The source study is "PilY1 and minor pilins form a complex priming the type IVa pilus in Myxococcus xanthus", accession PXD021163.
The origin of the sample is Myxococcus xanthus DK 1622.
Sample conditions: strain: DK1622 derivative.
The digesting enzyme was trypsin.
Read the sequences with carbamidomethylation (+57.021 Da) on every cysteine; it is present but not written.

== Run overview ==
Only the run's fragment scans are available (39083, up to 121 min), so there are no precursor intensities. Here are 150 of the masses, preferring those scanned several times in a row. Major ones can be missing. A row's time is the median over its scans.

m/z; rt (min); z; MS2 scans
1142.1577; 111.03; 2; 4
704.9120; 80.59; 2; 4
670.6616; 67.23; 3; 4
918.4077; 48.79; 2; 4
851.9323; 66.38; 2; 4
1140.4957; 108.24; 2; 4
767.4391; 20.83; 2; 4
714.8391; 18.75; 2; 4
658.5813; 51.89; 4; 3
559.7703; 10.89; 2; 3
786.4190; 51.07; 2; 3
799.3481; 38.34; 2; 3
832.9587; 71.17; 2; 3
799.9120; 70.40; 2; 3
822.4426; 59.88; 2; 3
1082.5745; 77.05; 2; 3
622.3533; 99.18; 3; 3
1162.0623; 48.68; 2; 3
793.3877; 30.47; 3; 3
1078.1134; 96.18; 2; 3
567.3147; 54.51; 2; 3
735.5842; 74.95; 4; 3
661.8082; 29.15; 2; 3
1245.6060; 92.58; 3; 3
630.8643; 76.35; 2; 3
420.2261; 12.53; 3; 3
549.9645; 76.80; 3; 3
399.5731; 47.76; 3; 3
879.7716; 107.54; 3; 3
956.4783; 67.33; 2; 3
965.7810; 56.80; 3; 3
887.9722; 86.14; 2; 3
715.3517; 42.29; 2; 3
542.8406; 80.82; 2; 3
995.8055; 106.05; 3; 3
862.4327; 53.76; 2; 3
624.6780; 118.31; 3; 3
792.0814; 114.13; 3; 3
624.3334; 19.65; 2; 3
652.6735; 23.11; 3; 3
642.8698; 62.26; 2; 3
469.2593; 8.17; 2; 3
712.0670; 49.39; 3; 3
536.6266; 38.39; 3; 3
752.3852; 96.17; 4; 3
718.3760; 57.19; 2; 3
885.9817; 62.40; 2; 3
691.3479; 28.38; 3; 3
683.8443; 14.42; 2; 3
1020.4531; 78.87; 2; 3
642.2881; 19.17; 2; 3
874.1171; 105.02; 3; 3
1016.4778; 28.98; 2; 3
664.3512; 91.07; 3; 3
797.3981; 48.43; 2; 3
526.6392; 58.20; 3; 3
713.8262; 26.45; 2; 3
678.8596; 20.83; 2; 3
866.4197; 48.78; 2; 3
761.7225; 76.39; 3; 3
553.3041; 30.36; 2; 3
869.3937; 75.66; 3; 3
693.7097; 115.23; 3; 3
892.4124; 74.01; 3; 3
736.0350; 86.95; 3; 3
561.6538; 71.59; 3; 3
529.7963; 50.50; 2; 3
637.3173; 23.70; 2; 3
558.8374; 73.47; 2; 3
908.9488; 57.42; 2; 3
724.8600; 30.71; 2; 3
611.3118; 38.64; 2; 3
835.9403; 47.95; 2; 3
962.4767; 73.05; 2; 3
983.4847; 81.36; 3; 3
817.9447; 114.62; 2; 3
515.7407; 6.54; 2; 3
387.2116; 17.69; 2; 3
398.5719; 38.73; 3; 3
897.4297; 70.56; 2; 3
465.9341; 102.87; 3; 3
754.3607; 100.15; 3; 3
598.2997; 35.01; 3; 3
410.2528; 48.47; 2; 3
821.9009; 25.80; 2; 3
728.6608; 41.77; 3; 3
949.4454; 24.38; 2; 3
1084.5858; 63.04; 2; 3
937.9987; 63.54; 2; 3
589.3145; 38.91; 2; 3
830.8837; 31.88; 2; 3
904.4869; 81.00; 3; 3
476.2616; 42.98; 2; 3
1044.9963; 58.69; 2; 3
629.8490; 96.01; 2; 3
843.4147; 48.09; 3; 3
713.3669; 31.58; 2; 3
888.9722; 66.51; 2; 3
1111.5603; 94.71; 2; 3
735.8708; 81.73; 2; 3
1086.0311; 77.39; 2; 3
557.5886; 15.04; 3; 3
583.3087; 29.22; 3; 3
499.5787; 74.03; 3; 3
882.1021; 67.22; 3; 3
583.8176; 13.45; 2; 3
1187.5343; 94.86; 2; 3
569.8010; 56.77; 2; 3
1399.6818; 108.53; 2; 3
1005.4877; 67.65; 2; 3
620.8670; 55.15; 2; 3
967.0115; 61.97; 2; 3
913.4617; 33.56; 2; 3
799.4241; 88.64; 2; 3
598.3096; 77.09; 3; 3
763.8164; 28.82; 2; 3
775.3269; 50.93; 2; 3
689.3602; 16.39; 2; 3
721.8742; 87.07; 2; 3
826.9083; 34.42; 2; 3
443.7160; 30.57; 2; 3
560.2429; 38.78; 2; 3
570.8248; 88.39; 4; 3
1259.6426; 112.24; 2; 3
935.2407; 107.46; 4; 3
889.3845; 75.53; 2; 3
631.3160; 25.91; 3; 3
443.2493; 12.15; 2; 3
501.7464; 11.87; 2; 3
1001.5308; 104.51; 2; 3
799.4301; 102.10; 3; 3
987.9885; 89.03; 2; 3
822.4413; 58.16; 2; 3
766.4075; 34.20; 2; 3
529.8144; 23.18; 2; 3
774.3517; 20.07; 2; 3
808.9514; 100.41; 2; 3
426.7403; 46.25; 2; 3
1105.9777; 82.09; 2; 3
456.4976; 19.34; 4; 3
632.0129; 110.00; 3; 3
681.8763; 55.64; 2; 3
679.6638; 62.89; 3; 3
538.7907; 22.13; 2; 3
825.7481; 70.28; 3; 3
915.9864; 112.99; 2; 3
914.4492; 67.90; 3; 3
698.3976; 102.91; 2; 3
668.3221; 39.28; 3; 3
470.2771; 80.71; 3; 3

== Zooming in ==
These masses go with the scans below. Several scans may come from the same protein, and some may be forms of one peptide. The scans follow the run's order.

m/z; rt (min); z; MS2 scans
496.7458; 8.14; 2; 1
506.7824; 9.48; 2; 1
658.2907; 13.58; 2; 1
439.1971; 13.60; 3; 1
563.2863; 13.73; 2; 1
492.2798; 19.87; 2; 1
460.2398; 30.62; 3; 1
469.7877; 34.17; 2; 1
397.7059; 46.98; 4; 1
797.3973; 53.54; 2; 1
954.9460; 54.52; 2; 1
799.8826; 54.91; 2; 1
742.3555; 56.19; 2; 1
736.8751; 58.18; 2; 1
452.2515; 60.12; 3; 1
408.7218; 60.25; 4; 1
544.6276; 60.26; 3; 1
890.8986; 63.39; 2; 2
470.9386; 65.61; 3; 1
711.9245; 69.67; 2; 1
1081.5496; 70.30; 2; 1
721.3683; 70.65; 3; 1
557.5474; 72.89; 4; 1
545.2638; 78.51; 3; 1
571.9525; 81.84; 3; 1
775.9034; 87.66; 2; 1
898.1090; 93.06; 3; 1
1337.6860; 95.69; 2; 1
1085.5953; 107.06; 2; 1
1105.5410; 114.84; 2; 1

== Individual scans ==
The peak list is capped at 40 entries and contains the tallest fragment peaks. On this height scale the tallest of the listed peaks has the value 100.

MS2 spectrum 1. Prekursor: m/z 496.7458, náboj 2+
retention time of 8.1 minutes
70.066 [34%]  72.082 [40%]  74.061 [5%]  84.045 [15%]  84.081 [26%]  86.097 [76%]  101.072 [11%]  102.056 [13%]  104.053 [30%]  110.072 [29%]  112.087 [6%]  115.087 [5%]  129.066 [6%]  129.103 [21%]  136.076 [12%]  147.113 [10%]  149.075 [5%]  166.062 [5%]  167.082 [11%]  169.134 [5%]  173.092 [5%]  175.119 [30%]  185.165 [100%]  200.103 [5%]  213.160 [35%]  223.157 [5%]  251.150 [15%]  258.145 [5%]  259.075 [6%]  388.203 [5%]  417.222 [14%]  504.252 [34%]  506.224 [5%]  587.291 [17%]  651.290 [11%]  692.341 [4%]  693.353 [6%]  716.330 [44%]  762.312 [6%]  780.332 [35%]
Sequence: LVEM[Oxidation]SGGQR
Conf.: very high, 99%
Annotation: 72.082 (imm. V); 84.045 (imm. E-H2O); 86.097 (imm. L/I); 101.072 (imm. Q); 102.056 (imm. E); 104.053 (imm. M); 112.087 (imm. R-NH3); 175.119 (y1); 185.165 (a2); 213.160 (b2); 417.222 (y4); 504.252 (y5); 587.291 (y6-CH4SO); 651.290 (y6); 716.330 (y7-CH4SO); 780.332 (y7)

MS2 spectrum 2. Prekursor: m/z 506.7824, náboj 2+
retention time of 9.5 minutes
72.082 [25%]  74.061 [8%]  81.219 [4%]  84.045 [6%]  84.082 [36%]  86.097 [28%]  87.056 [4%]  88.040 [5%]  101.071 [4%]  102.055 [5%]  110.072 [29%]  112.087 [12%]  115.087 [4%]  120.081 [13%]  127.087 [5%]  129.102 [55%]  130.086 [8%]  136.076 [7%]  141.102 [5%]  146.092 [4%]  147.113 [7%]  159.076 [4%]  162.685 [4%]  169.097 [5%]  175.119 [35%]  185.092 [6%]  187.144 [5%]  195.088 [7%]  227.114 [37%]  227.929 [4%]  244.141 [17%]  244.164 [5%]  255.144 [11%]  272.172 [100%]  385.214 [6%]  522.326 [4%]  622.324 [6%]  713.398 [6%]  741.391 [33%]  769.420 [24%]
Sequence: SRPAVTEPR
Conf.: high, 90%
Annotation: 72.082 (imm. V); 74.061 (imm. T); 84.045 (imm. E-H2O); 102.055 (imm. E); 112.087 (imm. R-NH3); 141.102 (internal PA-CO); 169.097 (internal PA); 175.119 (y1); 227.114 (b2-NH3); 244.141 (b2); 255.144 (y2-NH3); 272.172 (y2); 385.214 (y7(2+)); 713.398 (a7); 741.391 (b7); 769.420 (y7)

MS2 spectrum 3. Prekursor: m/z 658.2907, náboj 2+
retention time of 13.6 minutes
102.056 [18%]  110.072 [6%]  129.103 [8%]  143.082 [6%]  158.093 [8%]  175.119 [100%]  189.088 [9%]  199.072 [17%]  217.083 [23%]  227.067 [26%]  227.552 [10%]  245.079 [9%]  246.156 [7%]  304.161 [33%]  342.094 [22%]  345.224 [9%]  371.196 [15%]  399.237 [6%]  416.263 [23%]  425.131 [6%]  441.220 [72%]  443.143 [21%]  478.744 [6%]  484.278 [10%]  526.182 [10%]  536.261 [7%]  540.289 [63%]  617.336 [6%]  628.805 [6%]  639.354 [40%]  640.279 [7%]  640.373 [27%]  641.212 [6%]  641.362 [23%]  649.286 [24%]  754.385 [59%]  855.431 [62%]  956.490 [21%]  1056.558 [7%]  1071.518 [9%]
Sequence: EDDTTDVVHER
Conf.: very high, 99%
Annotation: 102.056 (a1); 110.072 (imm. H); 158.093 (y1-NH3); 175.119 (y1); 217.083 (a2); 227.067 (b2-H2O); 245.079 (b2); 304.161 (y2); 342.094 (b3-H2O); 441.220 (y3); 443.143 (b4-H2O); 478.744 (y8(2+)); 536.261 (y9(2+)); 540.289 (y4); 639.354 (y5); 649.286 (prec-H2O(2+)); 754.385 (y6); 855.431 (y7); 956.490 (y8); 1071.518 (y9)

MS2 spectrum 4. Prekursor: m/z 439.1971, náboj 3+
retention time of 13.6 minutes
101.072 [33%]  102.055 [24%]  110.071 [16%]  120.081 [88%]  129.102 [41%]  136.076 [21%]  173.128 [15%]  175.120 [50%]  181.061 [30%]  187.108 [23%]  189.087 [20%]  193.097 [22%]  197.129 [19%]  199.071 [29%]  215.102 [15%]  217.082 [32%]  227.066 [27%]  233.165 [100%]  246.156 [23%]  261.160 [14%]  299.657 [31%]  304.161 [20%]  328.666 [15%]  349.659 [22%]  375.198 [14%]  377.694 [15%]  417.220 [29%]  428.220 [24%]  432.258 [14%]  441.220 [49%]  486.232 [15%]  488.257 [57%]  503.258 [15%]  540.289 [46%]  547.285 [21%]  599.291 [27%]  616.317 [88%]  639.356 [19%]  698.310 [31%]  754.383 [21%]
The same neutral mass as scan 3, in a different charge state and at about the same time. The peaks in common include scan 3's y1, y2, y3, y4, y5 and y6.
Sequence: EDDTTDVVHER
Conf.: very high, 99%
Annotation: 102.055 (a1); 110.071 (imm. H); 175.120 (y1); 217.082 (a2); 227.066 (b2-H2O); 304.161 (y2); 377.694 (y6(2+)); 428.220 (y7(2+)); 441.220 (y3); 540.289 (y4); 639.356 (y5); 754.383 (y6)

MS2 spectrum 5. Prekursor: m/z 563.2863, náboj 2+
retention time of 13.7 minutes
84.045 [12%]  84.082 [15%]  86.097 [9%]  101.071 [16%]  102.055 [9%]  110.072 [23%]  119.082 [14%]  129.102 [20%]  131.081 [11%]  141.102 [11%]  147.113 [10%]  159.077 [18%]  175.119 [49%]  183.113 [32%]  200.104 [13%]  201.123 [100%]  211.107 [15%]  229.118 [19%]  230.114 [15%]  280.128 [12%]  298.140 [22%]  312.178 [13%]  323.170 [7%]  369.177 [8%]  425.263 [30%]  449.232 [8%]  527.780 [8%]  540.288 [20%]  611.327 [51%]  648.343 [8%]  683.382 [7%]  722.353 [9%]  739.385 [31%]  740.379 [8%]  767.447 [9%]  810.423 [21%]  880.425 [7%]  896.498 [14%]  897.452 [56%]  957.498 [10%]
Sequence: EVSAQADLHR
Conf.: very high, 99%
Annotation: 84.045 (imm. E-H2O); 86.097 (imm. L/I); 101.071 (imm. Q); 102.055 (a1); 110.072 (imm. H); 131.081 (internal SA-CO); 159.077 (internal SA); 175.119 (y1); 200.104 (internal AQ); 201.123 (a2); 211.107 (b2-H2O); 229.118 (b2); 298.140 (b3-H2O); 312.178 (y2); 369.177 (b4-H2O); 425.263 (y3); 449.232 (y8(2+)); 540.288 (y4); 611.327 (y5); 722.353 (y6-NH3); 739.385 (y6); 810.423 (y7); 880.425 (y8-NH3); 897.452 (y8)

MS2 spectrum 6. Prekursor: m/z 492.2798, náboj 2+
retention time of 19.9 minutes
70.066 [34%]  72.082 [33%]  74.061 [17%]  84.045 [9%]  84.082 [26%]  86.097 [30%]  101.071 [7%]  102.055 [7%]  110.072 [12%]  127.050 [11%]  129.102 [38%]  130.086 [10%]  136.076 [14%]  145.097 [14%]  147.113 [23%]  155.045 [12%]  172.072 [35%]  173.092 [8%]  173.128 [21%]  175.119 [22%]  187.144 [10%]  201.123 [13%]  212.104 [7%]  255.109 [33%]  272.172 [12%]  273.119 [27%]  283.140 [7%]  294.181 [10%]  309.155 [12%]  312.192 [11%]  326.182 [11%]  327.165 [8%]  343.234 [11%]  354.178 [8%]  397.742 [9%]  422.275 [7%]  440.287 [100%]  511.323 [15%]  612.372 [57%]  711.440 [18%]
Sequence: GNTVTAPPVK
Conf.: very high, 99%
Annotation: 70.066 (imm. P); 72.082 (imm. V); 74.061 (imm. T); 84.082 (imm. K-NH3); 129.102 (y1-H2O); 130.086 (y1-NH3); 145.097 (internal TA-CO); 147.113 (y1); 155.045 (b2-NH3); 172.072 (b2); 173.092 (internal TA); 173.128 (internal TV-CO); 201.123 (internal TV); 255.109 (b3-H2O); 273.119 (b3); 294.181 (internal PPV); 343.234 (y3); 354.178 (b4-H2O); 397.742 (y8-H2O(2+)); 422.275 (y4-H2O); 440.287 (y4); 511.323 (y5); 612.372 (y6); 711.440 (y7)

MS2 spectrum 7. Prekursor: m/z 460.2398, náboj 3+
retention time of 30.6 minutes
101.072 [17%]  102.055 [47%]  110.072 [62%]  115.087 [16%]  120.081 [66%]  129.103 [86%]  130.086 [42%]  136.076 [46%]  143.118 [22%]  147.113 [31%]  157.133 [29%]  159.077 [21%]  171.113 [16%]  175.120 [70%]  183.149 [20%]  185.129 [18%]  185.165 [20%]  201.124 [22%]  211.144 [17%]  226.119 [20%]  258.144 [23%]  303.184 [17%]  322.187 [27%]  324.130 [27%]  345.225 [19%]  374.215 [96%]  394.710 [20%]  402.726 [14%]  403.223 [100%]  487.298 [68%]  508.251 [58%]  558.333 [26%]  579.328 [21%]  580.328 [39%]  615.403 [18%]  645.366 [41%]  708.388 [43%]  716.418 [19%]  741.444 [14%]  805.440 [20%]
Sequence: AIHADPESALAQR
Conf.: very high, 99%
Annotation: 101.072 (imm. Q); 102.055 (imm. E); 110.072 (imm. H); 157.133 (a2); 175.120 (y1); 185.129 (b2); 322.187 (b3); 324.130 (internal HAD); 374.215 (y3); 487.298 (y4); 508.251 (b5); 558.333 (y5); 645.366 (y6)

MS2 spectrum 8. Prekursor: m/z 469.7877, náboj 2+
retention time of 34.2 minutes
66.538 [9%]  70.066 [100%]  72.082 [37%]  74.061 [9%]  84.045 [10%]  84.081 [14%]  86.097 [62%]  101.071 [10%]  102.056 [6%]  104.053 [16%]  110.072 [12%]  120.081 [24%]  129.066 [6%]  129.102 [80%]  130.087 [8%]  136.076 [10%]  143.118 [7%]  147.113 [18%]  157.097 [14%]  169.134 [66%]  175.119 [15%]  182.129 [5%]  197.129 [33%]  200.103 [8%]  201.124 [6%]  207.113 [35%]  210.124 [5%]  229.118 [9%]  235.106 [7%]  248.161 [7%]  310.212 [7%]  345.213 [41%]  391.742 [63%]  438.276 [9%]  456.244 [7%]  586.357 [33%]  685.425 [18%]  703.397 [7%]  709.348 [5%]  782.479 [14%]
Sequence: GVPVLQPTK
Conf.: very high, 99%
Annotation: 70.066 (imm. P); 72.082 (imm. V); 74.061 (imm. T); 84.045 (imm. Q-NH3); 84.081 (imm. K-NH3); 86.097 (imm. L/I); 101.071 (imm. Q); 129.102 (a2); 130.087 (y1-NH3); 147.113 (y1); 157.097 (b2); 169.134 (internal VP-CO); 197.129 (internal VP); 248.161 (y2); 310.212 (internal PVL); 345.213 (y3); 391.742 (y7(2+)); 456.244 (y4-NH3); 586.357 (y5); 685.425 (y6); 782.479 (y7)

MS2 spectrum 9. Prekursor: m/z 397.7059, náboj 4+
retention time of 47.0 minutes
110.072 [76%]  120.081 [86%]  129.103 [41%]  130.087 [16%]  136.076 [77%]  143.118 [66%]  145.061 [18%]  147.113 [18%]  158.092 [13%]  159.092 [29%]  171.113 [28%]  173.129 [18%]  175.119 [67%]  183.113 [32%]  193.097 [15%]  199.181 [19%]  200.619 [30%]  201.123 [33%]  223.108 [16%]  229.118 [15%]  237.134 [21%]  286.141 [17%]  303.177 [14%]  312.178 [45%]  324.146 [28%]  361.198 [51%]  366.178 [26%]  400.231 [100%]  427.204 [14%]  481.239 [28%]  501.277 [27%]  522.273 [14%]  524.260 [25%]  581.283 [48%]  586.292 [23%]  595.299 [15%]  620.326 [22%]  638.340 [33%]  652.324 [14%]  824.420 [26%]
Sequence: LDGLEVHWHTPAGR
Conf.: very high, 99%
Annotation: 110.072 (imm. H); 143.118 (internal GL-CO); 158.092 (y1-NH3); 159.092 (imm. W); 171.113 (internal GL); 175.119 (y1); 200.619 (y4(2+)); 201.123 (a2); 229.118 (b2); 237.134 (internal VH); 286.141 (b3); 303.177 (y3); 324.146 (internal HW); 366.178 (internal EVH); 400.231 (y4); 481.239 (y8(2+)); 501.277 (y5); 586.292 (y10-H2O(2+)); 595.299 (y10(2+)); 620.326 (y6-H2O); 638.340 (y6); 824.420 (y7)

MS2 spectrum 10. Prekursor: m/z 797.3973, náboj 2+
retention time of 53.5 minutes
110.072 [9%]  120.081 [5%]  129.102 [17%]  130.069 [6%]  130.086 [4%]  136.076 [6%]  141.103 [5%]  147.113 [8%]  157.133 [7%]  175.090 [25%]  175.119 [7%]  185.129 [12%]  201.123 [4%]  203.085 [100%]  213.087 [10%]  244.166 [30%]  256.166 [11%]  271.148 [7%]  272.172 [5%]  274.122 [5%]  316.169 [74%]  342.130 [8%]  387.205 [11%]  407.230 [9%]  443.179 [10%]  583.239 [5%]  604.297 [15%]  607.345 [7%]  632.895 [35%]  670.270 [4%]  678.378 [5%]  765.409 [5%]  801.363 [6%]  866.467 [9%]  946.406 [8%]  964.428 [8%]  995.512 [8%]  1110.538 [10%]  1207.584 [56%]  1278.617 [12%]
Sequence: MAIAPDETSASLYPK
Conf.: very high, 99%
Annotation: 129.102 (y1-H2O); 130.086 (y1-NH3); 136.076 (imm. Y); 147.113 (y1); 157.133 (internal AI-CO); 175.090 (a2); 185.129 (internal AI); 201.123 (internal SL); 203.085 (b2); 213.087 (internal PD); 244.166 (y2); 256.166 (internal AIA); 316.169 (b3); 342.130 (internal PDE); 387.205 (b4); 407.230 (y3); 443.179 (internal PDET); 604.297 (y11(2+)); 607.345 (y5); 678.378 (y6); 765.409 (y7); 866.467 (y8); 995.512 (y9); 1110.538 (y10); 1207.584 (y11); 1278.617 (y12)

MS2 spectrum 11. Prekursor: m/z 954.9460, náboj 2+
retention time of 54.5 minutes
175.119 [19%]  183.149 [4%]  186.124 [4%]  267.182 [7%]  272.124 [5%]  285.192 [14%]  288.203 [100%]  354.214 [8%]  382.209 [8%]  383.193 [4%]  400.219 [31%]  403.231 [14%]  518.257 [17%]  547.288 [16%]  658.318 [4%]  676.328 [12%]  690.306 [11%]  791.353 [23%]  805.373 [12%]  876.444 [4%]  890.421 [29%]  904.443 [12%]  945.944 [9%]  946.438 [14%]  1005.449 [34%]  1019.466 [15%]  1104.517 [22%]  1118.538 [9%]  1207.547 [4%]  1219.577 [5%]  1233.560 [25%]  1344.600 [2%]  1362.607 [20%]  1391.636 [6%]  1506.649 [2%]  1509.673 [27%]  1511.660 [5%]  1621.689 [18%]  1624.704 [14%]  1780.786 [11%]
Sequence: KGVDFEEVDVTGDDDLR
Conf.: very high, 99%
Annotation: 175.119 (y1); 186.124 (b2); 267.182 (b3-H2O); 272.124 (internal GVD); 285.192 (b3); 288.203 (y2); 382.209 (b4-H2O); 383.193 (b4-NH3); 400.219 (b4); 403.231 (y3); 518.257 (y4); 547.288 (b5); 658.318 (b6-H2O); 676.328 (b6); 690.306 (y6); 791.353 (y7); 805.373 (b7); 876.444 (a8); 890.421 (y8); 904.443 (b8); 945.944 (prec-H2O(2+)); 946.438 (prec-NH3(2+)); 1005.449 (y9); 1019.466 (b9); 1104.517 (y10); 1118.538 (b10); 1219.577 (b11); 1233.560 (y11); 1344.600 (y12-H2O); 1362.607 (y12); 1391.636 (b13); 1506.649 (b14); 1509.673 (y13); 1621.689 (b15); 1624.704 (y14); 1780.786 (y16)

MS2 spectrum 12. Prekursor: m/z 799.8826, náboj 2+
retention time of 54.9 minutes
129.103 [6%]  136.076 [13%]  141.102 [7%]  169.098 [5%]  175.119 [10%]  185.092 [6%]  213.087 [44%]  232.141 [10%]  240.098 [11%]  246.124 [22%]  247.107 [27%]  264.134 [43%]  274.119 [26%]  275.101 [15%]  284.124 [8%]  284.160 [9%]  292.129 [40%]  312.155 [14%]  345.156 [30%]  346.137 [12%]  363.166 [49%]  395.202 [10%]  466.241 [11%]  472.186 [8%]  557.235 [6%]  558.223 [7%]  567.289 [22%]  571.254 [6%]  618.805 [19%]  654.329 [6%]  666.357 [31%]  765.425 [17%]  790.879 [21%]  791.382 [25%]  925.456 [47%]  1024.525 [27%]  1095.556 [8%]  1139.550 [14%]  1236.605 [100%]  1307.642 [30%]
Sequence: QYAPDVCVVTAYGR
Conf.: very high, 99%
Annotation: 136.076 (imm. Y); 141.102 (internal AP-CO); 169.098 (internal AP); 175.119 (y1); 185.092 (internal PD-CO); 213.087 (internal PD); 232.141 (y2); 264.134 (a2); 274.119 (b2-H2O); 275.101 (b2-NH3); 284.124 (internal APD); 292.129 (b2); 312.155 (internal PDV); 345.156 (b3-H2O); 346.137 (b3-NH3); 363.166 (b3); 395.202 (y3); 466.241 (y4); 472.186 (internal PDVC); 557.235 (b5-H2O); 558.223 (b5-NH3); 567.289 (y5); 571.254 (internal PDVCV); 618.805 (y11(2+)); 654.329 (y12(2+)); 666.357 (y6); 765.425 (y7); 790.879 (prec-H2O(2+)); 791.382 (prec-H2O(2+) 13C); 925.456 (y8); 1024.525 (y9); 1139.550 (y10); 1236.605 (y11); 1307.642 (y12)

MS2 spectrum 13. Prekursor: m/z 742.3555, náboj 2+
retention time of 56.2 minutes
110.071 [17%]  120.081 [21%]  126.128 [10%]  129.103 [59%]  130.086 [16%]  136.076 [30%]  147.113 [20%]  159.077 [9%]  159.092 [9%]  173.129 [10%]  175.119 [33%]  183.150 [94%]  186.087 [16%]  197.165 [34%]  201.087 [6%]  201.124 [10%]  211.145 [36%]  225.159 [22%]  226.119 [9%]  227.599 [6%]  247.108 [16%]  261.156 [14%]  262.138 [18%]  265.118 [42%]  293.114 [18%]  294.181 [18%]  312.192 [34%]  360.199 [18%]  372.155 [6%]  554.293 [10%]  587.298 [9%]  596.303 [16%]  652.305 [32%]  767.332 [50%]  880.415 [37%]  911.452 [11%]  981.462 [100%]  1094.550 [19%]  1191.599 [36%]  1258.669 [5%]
Sequence: EYPITIDYEGAGR
Conf.: very high, 99%
Annotation: 136.076 (imm. Y); 175.119 (y1); 183.150 (internal PI-CO); 186.087 (internal GAG); 211.145 (internal PI); 265.118 (a2); 293.114 (b2); 294.181 (internal PIT-H2O); 312.192 (internal PIT); 360.199 (y4); 372.155 (b3-H2O); 587.298 (y11-H2O(2+)); 596.303 (y11(2+)); 652.305 (y6); 767.332 (y7); 880.415 (y8); 981.462 (y9); 1094.550 (y10); 1191.599 (y11)

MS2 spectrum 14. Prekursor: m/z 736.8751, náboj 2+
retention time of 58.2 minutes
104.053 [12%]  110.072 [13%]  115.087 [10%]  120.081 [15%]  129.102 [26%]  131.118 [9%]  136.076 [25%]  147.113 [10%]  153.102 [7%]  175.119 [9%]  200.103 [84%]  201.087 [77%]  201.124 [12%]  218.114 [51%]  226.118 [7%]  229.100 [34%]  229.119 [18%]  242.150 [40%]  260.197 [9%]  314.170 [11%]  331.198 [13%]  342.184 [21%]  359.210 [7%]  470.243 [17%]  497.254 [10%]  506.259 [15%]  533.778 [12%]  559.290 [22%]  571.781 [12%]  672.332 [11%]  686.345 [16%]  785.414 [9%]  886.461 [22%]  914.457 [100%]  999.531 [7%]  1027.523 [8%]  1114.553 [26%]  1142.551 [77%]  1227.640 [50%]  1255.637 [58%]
Sequence: LDTEGRLEPMLQA
Conf.: very high, 99%
Annotation: 104.053 (imm. M); 200.103 (y2-H2O); 201.087 (y2-NH3); 201.124 (a2); 218.114 (y2); 229.100 (internal PM); 229.119 (b2); 242.150 (internal LQ); 314.170 (y3-NH3); 331.198 (y3); 342.184 (internal PML); 470.243 (internal PMLQ); 497.254 (b9-H2O(2+)); 506.259 (b9(2+)); 559.290 (y5); 571.781 (b10(2+)); 672.332 (b6); 785.414 (b7); 886.461 (a8); 914.457 (b8); 1114.553 (a10); 1142.551 (b10); 1227.640 (a11); 1255.637 (b11)

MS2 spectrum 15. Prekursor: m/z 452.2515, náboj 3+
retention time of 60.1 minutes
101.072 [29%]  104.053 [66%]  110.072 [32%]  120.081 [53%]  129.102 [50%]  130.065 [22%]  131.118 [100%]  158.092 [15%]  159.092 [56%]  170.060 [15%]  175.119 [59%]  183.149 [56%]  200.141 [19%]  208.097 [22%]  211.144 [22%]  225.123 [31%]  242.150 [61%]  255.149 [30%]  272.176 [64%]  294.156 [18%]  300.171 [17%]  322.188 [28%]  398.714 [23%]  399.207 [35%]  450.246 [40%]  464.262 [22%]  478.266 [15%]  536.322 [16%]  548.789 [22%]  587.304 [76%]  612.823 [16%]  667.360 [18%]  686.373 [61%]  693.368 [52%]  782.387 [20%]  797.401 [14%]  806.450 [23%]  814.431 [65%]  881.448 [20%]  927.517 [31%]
Sequence: LQWLQVHQFR
Conf.: very high, 99%
Annotation: 101.072 (imm. Q); 110.072 (imm. H); 120.081 (imm. F); 158.092 (y1-NH3); 159.092 (imm. W); 175.119 (y1); 225.123 (b2-NH3); 242.150 (b2); 272.176 (internal WL-CO); 294.156 (y4(2+)); 300.171 (internal WL); 322.188 (y2); 399.207 (y6-NH3(2+)); 450.246 (y3); 464.262 (y7(2+)); 548.789 (y8-NH3(2+)); 587.304 (y4); 612.823 (y9-NH3(2+)); 686.373 (y5); 797.401 (y6-NH3); 814.431 (y6); 927.517 (y7)

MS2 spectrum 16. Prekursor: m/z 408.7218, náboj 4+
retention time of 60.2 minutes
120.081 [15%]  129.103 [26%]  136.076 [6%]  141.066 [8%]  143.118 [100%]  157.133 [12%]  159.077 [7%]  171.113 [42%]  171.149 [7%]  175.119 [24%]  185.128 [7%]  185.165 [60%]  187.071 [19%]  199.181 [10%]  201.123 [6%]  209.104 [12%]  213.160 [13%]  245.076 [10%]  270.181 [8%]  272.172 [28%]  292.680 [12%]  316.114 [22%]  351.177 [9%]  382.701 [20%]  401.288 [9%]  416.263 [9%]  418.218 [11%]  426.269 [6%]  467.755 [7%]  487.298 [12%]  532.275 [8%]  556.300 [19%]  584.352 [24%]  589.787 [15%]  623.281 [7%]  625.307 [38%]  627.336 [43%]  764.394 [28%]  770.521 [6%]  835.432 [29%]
Sequence: AVVIADEVAHAFHPR
Conf.: very high, 99%
Annotation: 120.081 (imm. F); 143.118 (a2); 157.133 (internal IA-CO); 159.077 (internal AD-CO); 171.113 (b2); 175.119 (y1); 185.128 (internal IA); 185.165 (internal VI-CO); 187.071 (internal AD); 209.104 (internal AH); 213.160 (internal VI); 245.076 (internal DE); 270.181 (b3); 272.172 (y2); 316.114 (internal ADE); 382.701 (y6(2+)); 418.218 (y7(2+)); 467.755 (y8(2+)); 532.275 (y9(2+)); 556.300 (y4); 589.787 (y10(2+)); 625.307 (y11(2+)); 627.336 (y5); 764.394 (y6); 835.432 (y7)

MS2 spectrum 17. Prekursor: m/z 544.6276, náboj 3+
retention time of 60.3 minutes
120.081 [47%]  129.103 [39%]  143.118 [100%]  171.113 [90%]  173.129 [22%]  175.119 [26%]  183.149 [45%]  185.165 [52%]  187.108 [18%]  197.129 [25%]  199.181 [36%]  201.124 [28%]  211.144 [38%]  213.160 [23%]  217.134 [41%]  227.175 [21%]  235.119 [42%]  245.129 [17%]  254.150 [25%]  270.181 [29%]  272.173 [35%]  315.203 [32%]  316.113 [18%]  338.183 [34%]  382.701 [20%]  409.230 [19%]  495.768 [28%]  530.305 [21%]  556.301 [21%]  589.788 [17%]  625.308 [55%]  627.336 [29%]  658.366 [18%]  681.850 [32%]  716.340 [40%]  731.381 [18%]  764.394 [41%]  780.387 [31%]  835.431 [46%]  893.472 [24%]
The same neutral mass as scan 16, in a different charge state and at about the same time. The peaks in common include that scan's y2, y4, y5, y6, y6(2+), y7, y10(2+) and y11(2+).
Sequence: AVVIADEVAHAFHPR
Conf.: very high, 99%
Annotation: 120.081 (imm. F); 143.118 (a2); 171.113 (b2); 175.119 (y1); 185.165 (internal VI-CO); 213.160 (internal VI); 235.119 (internal HP); 270.181 (b3); 272.173 (y2); 316.113 (internal ADE); 382.701 (y6(2+)); 409.230 (y3); 556.301 (y4); 589.788 (y10(2+)); 625.308 (y11(2+)); 627.336 (y5); 681.850 (y12(2+)); 731.381 (y13(2+)); 764.394 (y6); 835.431 (y7)

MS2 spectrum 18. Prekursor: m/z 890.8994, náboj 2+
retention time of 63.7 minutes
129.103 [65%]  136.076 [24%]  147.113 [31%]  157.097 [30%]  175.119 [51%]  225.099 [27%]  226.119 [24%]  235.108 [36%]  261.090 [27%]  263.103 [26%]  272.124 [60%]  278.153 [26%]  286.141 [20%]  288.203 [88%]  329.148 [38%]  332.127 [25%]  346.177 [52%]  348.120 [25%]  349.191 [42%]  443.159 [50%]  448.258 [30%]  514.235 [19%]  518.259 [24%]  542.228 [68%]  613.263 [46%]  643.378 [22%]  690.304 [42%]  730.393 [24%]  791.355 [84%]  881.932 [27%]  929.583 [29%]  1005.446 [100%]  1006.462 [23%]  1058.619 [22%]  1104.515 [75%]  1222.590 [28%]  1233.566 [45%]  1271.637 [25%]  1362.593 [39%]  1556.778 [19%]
Compared with scan 11, the neutral mass is about 128.09 Da lighter. Shared peaks include scan 11's y2, y4, y6, y7, y9, y10, y11 and y12. Shifted by that mass: scan 11's b3 to 157.097 (b2 here), b4 to 272.124 (b3 here).
Sequence: GVDFEEVDVTGDDDLR
Conf.: very high, 99%
Annotation: 129.103 (a2); 157.097 (b2); 175.119 (y1); 235.108 (internal DF-CO); 263.103 (internal DF); 272.124 (b3); 288.203 (y2); 518.259 (y4); 690.304 (y6); 791.355 (y7); 1005.446 (y9); 1104.515 (y10); 1233.566 (y11); 1362.593 (y12)

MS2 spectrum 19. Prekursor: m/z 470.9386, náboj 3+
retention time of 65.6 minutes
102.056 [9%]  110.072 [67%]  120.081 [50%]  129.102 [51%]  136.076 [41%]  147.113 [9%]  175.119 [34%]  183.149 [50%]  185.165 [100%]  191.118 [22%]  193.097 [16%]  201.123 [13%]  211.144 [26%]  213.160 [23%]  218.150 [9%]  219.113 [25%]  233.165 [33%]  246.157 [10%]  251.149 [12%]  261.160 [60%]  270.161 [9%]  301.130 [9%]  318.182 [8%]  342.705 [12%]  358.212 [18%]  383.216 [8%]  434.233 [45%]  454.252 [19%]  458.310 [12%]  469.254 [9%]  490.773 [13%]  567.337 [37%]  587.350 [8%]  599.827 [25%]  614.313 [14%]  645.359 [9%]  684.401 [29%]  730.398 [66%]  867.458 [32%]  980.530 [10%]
Sequence: LVAFLHYLAHAR
Conf.: very high, 99%
Annotation: 110.072 (imm. H); 120.081 (imm. F); 136.076 (imm. Y); 175.119 (y1); 185.165 (a2); 213.160 (b2); 219.113 (y4-NH3(2+)); 233.165 (internal FL-CO); 246.157 (y2); 251.149 (internal LH); 261.160 (internal FL); 301.130 (internal HY); 318.182 (internal VAF); 383.216 (y3); 434.233 (y7(2+)); 454.252 (y4); 469.254 (internal AFLH); 490.773 (y8(2+)); 567.337 (y5); 599.827 (y10(2+)); 730.398 (y6); 867.458 (y7)

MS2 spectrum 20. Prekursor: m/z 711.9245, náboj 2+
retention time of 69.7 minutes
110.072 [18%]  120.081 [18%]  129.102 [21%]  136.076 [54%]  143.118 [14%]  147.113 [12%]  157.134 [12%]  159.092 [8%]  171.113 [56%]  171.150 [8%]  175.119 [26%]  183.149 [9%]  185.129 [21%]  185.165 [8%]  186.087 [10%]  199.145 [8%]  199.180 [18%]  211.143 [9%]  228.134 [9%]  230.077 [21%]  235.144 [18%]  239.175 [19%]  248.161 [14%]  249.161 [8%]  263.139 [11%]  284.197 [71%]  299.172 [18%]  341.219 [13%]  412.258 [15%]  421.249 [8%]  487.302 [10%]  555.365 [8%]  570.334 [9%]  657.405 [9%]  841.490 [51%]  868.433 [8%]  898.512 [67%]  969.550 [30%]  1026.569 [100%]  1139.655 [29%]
Sequence: VAIIGAGPSGLAQLR
Conf.: very high, 99%
Annotation: 143.118 (a2); 157.134 (internal AI-CO); 171.113 (b2); 175.119 (y1); 185.129 (internal AI); 186.087 (internal GAG); 284.197 (b3); 299.172 (internal IGAG); 421.249 (y8(2+)); 487.302 (y4); 570.334 (y12(2+)); 657.405 (y6); 841.490 (y8); 898.512 (y9); 969.550 (y10); 1026.569 (y11); 1139.655 (y12)

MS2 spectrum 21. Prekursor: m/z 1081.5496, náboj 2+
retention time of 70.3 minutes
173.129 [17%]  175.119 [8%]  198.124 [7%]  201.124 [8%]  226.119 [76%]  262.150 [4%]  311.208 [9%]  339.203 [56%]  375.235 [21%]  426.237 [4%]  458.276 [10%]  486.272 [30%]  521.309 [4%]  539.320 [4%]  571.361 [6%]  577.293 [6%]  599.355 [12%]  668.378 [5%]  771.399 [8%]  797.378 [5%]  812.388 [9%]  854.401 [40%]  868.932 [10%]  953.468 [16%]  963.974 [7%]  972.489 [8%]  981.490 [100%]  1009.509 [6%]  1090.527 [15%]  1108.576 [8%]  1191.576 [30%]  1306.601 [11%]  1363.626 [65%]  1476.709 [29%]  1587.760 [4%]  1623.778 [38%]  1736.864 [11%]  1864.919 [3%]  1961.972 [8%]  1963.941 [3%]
Sequence: TVPQIFIGDTHVGGYSDLSR
Conf.: very high, 99%
Annotation: 173.129 (a2); 175.119 (y1); 198.124 (internal PQ-CO); 201.124 (b2); 226.119 (internal PQ); 262.150 (y2); 339.203 (internal PQI); 375.235 (y3); 426.237 (b4); 486.272 (internal PQIF); 521.309 (b5-H2O); 539.320 (b5); 577.293 (y5); 599.355 (internal PQIFI); 668.378 (b6-H2O); 797.378 (y7); 812.388 (y15(2+)); 854.401 (y8); 868.932 (y16(2+)); 953.468 (y9); 972.489 (y18-H2O(2+)); 981.490 (y18(2+)); 1090.527 (y10); 1191.576 (y11); 1306.601 (y12); 1363.626 (y13); 1476.709 (y14); 1623.778 (y15); 1736.864 (y16); 1864.919 (y17); 1961.972 (y18)

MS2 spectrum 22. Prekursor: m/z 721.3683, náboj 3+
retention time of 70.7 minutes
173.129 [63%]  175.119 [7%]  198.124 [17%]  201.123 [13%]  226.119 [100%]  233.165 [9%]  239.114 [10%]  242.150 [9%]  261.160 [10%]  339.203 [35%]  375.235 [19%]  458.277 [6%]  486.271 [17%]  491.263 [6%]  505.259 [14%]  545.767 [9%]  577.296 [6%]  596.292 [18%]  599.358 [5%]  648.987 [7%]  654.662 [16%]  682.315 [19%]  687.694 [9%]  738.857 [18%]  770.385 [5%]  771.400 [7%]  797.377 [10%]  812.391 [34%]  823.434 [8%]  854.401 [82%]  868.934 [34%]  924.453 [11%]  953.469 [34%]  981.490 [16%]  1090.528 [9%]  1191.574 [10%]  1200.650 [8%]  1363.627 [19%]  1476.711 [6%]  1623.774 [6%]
Same neutral mass as scan 21, at another charge and at about the same time. Recurring here: scan 21's y10, y11, y13, y14, y15, y15(2+), y16(2+) and y18(2+).
Sequence: TVPQIFIGDTHVGGYSDLSR
Conf.: very high, 99%
Annotation: 173.129 (a2); 175.119 (y1); 198.124 (internal PQ-CO); 201.123 (b2); 226.119 (internal PQ); 233.165 (internal IF-CO); 239.114 (internal TH); 242.150 (internal QI); 261.160 (internal IF); 339.203 (internal PQI); 375.235 (y3); 486.271 (internal PQIF); 545.767 (y10(2+)); 577.296 (y5); 596.292 (y11(2+)); 599.358 (internal PQIFI); 654.662 (y18(3+)); 682.315 (y13(2+)); 738.857 (y14(2+)); 797.377 (y7); 812.391 (y15(2+)); 854.401 (y8); 868.934 (y16(2+)); 924.453 (y17-NH3(2+)); 953.469 (y9); 981.490 (y18(2+)); 1090.528 (y10); 1191.574 (y11); 1363.627 (y13); 1476.711 (y14); 1623.774 (y15)

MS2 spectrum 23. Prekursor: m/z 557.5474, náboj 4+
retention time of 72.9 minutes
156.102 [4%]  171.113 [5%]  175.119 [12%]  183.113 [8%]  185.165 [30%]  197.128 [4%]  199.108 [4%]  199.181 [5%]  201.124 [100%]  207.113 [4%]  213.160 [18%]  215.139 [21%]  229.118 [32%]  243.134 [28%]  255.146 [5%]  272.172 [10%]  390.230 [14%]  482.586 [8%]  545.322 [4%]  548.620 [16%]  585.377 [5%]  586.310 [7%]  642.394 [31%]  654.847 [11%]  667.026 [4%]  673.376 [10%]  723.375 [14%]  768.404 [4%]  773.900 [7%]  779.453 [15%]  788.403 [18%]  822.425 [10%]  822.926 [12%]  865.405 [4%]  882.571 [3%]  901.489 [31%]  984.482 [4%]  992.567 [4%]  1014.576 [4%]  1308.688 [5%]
Sequence: DLLELPTHGCVNVHGSLLPR
Conf.: very high, 99%
Annotation: 171.113 (internal PT-CO); 175.119 (y1); 199.108 (internal PT); 201.124 (a2); 215.139 (internal LE-CO); 229.118 (b2); 243.134 (internal LE); 255.146 (y2-NH3); 272.172 (y2); 390.230 (y7(2+)); 482.586 (y13(3+)); 548.620 (y15(3+)); 585.377 (y5); 586.310 (y16(3+)); 642.394 (y6); 654.847 (y12(2+)); 667.026 (y18(3+)); 723.375 (y13(2+)); 773.900 (y14(2+)); 779.453 (y7); 822.425 (y15(2+)); 822.926 (y15(2+) 13C); 992.567 (y9); 1308.688 (y12)
Looks chimeric with: VLLDQAWLR (2+), giving 213.160 (b2); 545.322 (y4); 673.376 (y5); 788.403 (y6); 901.489 (y7); 1014.576 (y8)

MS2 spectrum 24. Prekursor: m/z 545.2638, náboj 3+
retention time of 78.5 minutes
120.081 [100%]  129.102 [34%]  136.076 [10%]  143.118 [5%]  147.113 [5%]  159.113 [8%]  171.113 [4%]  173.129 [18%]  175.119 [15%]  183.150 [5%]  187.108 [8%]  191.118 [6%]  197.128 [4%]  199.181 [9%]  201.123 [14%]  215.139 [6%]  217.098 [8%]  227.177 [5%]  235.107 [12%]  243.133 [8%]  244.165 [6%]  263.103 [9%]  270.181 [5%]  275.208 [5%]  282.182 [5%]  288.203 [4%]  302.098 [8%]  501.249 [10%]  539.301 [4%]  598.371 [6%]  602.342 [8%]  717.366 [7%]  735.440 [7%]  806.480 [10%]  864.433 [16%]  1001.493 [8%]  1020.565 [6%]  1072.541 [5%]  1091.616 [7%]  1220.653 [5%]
Sequence: FDEGLAHFDQLWR
Conf.: very high, 99%
Annotation: 120.081 (imm. F); 143.118 (internal GL-CO); 171.113 (internal GL); 175.119 (y1); 235.107 (a2); 263.103 (b2); 302.098 (internal DEG); 501.249 (y7(2+)); 602.342 (y4); 717.366 (y5); 864.433 (y6); 1001.493 (y7); 1072.541 (y8)
Looks chimeric with: VSLLEADVAFDVVKK (3+), giving 147.113 (y1); 187.108 (b2); 275.208 (y2); 735.440 (y6); 806.480 (y7); 1020.565 (y9); 1220.653 (y11)

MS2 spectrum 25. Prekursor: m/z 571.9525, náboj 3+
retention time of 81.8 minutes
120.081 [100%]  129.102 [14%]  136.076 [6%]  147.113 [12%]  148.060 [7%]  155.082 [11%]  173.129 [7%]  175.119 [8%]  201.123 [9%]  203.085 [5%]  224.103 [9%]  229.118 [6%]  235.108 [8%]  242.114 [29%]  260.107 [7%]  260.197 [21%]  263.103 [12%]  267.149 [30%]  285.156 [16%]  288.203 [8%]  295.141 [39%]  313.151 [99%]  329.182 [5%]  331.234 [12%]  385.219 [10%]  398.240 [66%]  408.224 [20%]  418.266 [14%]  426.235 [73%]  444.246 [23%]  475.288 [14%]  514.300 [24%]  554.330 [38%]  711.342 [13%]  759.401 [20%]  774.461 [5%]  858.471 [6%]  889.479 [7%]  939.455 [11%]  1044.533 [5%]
Sequence: FFFDIDAVSSTVHTK
Conf.: high, 90%
Annotation: 120.081 (imm. F); 129.102 (y1-H2O); 147.113 (y1); 267.149 (a2); 295.141 (b2); 385.219 (y3); 759.401 (y7); 858.471 (y8); 1044.533 (y10)

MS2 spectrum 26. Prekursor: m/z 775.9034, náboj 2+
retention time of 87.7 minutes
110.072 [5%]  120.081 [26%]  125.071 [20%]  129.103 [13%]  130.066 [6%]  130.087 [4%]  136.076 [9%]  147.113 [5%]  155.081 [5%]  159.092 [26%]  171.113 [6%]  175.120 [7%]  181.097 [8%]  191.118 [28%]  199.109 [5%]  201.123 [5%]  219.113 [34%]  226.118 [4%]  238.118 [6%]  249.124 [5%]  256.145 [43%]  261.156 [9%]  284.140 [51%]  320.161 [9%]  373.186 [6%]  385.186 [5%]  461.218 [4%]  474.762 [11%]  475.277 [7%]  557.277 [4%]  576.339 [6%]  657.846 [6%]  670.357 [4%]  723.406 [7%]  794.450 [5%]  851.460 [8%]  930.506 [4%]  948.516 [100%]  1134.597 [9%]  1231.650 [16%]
Sequence: AFTPWPGAFTTLGGK
Conf.: very high, 99%
Annotation: 120.081 (imm. F); 129.103 (y1-H2O); 130.087 (y1-NH3); 147.113 (y1); 155.081 (internal PG); 159.092 (imm. W); 171.113 (internal LG); 181.097 (internal TP-H2O); 191.118 (a2); 199.109 (internal TP); 219.113 (b2); 226.118 (internal PGA); 249.124 (internal FT); 256.145 (internal PW-CO); 261.156 (y3); 284.140 (internal PW); 320.161 (b3); 373.186 (internal PGAF); 385.186 (internal TPW); 474.762 (y10(2+)); 576.339 (y6); 657.846 (y13-H2O(2+)); 723.406 (y7); 794.450 (y8); 851.460 (y9); 930.506 (y10-H2O); 948.516 (y10); 1134.597 (y11); 1231.650 (y12)

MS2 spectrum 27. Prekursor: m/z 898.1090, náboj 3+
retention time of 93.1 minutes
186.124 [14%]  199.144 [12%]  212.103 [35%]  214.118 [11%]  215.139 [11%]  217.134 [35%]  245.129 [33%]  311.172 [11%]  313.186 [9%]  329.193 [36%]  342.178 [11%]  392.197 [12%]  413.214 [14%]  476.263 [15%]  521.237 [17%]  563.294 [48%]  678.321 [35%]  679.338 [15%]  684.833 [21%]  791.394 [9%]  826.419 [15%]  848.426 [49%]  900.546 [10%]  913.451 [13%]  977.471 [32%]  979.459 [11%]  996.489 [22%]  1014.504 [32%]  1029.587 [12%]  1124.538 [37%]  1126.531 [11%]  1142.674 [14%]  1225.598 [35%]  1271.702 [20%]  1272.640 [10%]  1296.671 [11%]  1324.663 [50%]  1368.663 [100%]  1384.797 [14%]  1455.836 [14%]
Sequence: VVNATGHFSTPNVPFFEGIDSFPGR
Conf.: very high, 99%
Annotation: 186.124 (internal VN-CO); 199.144 (b2); 212.103 (internal PN); 214.118 (internal VN); 217.134 (internal PF-CO); 245.129 (internal PF); 311.172 (internal PNV); 313.186 (b3); 329.193 (y3); 392.197 (internal PFF); 476.263 (y4); 521.237 (internal PFFE); 563.294 (y5); 678.321 (y6); 684.833 (y12(2+)); 826.419 (b8); 848.426 (y8); 913.451 (b9); 977.471 (y9); 996.489 (b10-H2O); 1014.504 (b10); 1124.538 (y10); 1225.598 (b12); 1296.671 (a13); 1324.663 (b13); 1368.663 (y12)

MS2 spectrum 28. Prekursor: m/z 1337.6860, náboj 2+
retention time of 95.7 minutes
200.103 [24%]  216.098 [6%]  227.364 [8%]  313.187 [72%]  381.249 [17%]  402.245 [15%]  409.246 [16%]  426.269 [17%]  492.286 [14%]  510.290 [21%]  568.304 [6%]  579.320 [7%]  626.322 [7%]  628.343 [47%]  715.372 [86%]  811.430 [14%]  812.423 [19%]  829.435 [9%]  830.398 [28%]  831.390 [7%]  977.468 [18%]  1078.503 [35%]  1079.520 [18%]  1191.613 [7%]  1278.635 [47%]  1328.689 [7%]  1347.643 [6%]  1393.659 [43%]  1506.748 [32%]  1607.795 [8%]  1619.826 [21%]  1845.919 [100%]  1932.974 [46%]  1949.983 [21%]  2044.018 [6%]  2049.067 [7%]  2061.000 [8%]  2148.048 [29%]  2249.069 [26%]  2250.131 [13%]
Sequence: QALLTSQSPELLDSLTFDSPEQVR
Conf.: very high, 99%
Annotation: 200.103 (b2); 216.098 (internal SQ); 313.187 (b3); 402.245 (y3); 409.246 (b4-NH3); 426.269 (b4); 510.290 (b5-NH3); 628.343 (y5); 715.372 (y6); 811.430 (b8-H2O); 812.423 (b8-NH3); 829.435 (b8); 830.398 (y7); 977.468 (y8); 1078.503 (y9); 1191.613 (y10); 1278.635 (y11); 1328.689 (prec-H2O(2+)); 1393.659 (y12); 1506.748 (y13); 1619.826 (y14); 1845.919 (y16); 1932.974 (y17); 2061.000 (y18); 2148.048 (y19); 2249.069 (y20)

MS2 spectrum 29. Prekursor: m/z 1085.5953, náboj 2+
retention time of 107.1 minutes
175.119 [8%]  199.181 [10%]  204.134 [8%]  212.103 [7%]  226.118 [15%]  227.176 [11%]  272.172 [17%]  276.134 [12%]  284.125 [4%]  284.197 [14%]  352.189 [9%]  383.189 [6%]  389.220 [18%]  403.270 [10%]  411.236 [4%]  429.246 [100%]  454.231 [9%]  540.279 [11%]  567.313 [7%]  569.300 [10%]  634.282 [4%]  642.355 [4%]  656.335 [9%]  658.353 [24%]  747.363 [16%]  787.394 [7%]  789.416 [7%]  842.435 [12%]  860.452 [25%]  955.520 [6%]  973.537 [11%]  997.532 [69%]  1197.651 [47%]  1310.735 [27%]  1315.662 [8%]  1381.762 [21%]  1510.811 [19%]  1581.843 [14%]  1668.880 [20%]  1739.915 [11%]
Sequence: LLGFASAEALLSPLETQPQGK
Conf.: very high, 99%
Annotation: 199.181 (a2); 204.134 (y2); 226.118 (internal QP); 227.176 (b2); 276.134 (internal GFA); 284.197 (b3); 389.220 (internal LGFA); 411.236 (y4-H2O); 429.246 (y4); 540.279 (y5-NH3); 642.355 (b7-H2O); 658.353 (y6); 787.394 (y7); 789.416 (b8); 842.435 (b9-H2O); 860.452 (b9); 955.520 (b10-H2O); 973.537 (b10); 997.532 (y9); 1197.651 (y11); 1310.735 (y12); 1381.762 (y13); 1510.811 (y14); 1581.843 (y15); 1668.880 (y16); 1739.915 (y17)

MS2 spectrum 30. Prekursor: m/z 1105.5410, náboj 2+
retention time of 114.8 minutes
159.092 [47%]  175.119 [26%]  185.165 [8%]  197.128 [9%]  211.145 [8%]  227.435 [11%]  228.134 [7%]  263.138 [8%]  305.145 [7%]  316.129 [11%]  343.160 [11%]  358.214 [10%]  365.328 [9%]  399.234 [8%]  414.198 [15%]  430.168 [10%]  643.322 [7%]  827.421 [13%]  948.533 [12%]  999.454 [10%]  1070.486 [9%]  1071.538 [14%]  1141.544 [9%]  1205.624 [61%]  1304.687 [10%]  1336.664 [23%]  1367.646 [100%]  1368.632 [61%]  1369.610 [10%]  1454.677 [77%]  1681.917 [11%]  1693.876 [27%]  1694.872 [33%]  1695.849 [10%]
Sequence: LVWENLSPEAAGDFFTAWR selected as M+1
Conf.: high, 90%
Annotation: 159.092 (imm. W); 175.119 (y1); 185.165 (a2); 228.134 (internal NL); 316.129 (internal WE); 399.234 (b3); 827.421 (y6); 999.454 (y8); 1070.486 (y9); 1141.544 (y10); 1367.646 (y12); 1454.677 (y13)

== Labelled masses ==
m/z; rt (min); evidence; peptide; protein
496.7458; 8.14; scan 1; LVEM[Oxidation]SGGQR; Glutaredoxin (Q1D2S0)
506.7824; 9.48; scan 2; SRPAVTEPR; histidine kinase (Q1DFP7)
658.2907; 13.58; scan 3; EDDTTDVVHER; Uncharacterized protein (Q1CW77)
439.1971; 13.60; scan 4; EDDTTDVVHER; Uncharacterized protein (Q1CW77)
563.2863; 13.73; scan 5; EVSAQADLHR; Uncharacterized protein (Q1CW77)
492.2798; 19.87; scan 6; GNTVTAPPVK; fmt
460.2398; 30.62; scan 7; AIHADPESALAQR; histidine kinase (Q1DFP7)
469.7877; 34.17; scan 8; GVPVLQPTK; fmt
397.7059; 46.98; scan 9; LDGLEVHWHTPAGR; histidine kinase (Q1DFP7)
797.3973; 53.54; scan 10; MAIAPDETSASLYPK; fmt
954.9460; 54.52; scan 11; KGVDFEEVDVTGDDDLR; Glutaredoxin (Q1D2S0)
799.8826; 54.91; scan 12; QYAPDVCVVTAYGR; fmt
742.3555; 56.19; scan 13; EYPITIDYEGAGR; histidine kinase (Q1DFP7)
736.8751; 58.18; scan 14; LDTEGRLEPMLQA; Glutaredoxin (Q1D2S0)
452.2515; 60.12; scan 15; LQWLQVHQFR; Uncharacterized protein (Q1CW77)
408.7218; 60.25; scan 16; AVVIADEVAHAFHPR; Uncharacterized protein (Q1CW77)
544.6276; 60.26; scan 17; AVVIADEVAHAFHPR; Uncharacterized protein (Q1CW77)
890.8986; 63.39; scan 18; GVDFEEVDVTGDDDLR; Glutaredoxin (Q1D2S0)
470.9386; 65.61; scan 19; LVAFLHYLAHAR; Uncharacterized protein (Q1CW77)
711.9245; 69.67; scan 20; VAIIGAGPSGLAQLR; Trimethylamine monooxygenase (Q1DEZ8)
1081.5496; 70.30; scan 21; TVPQIFIGDTHVGGYSDLSR; Glutaredoxin (Q1D2S0)
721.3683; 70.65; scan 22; TVPQIFIGDTHVGGYSDLSR; Glutaredoxin (Q1D2S0)
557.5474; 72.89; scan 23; DLLELPTHGCVNVHGSLLPR; fmt
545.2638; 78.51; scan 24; FDEGLAHFDQLWR; Uncharacterized protein (Q1CW77)
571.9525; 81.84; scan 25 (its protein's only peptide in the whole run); FFFDIDAVSSTVHTK; Conserved domain protein (Q1DF48) (rests on one peptide)
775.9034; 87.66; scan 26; AFTPWPGAFTTLGGK; fmt
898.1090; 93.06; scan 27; VVNATGHFSTPNVPFFEGIDSFPGR; Trimethylamine monooxygenase (Q1DEZ8)
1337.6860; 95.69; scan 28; QALLTSQSPELLDSLTFDSPEQVR; Uncharacterized protein (Q1CW77)
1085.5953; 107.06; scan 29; LLGFASAEALLSPLETQPQGK; Uncharacterized protein (Q1CW77)
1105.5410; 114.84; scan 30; LVWENLSPEAAGDFFTAWR selected as M+1; Uncharacterized protein (Q1CW77)

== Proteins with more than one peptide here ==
- Scans 1, 11, 14, 18, 21 and 22: 5 peptides of Glutaredoxin (MXAN_4896, Q1D2S0). These scans cover residues 25-41 and 44-85 of its 85 residues.
- Scans 2, 7, 9 and 13: 4 peptides of histidine kinase (MXAN_0245, Q1DFP7). These scans cover residues 44-52, 271-283, 405-418 and 490-502 of its 689 residues.
- Scans 3, 4, 5, 15, 16, 17, 19, 24, 28, 29 and 30: 9 peptides of Uncharacterized protein (MXAN_7233, Q1CW77). These scans cover residues 78-87, 194-204, 244-266, 323-343, 376-402, 415-438 and 453-471 of its 487 residues.
- Scans 6, 8, 10, 12, 23 and 26: 6 peptides of Methionyl-tRNA formyltransferase (fmt, Q1DCG7). These scans cover residues 42-51, 58-66, 78-91, 96-115, 155-169 and 228-242 of its 312 residues.
- Scans 20 and 27: 2 peptides of Trimethylamine monooxygenase (MXAN_0506, Q1DEZ8). These scans cover residues 5-19 and 158-182 of its 453 residues.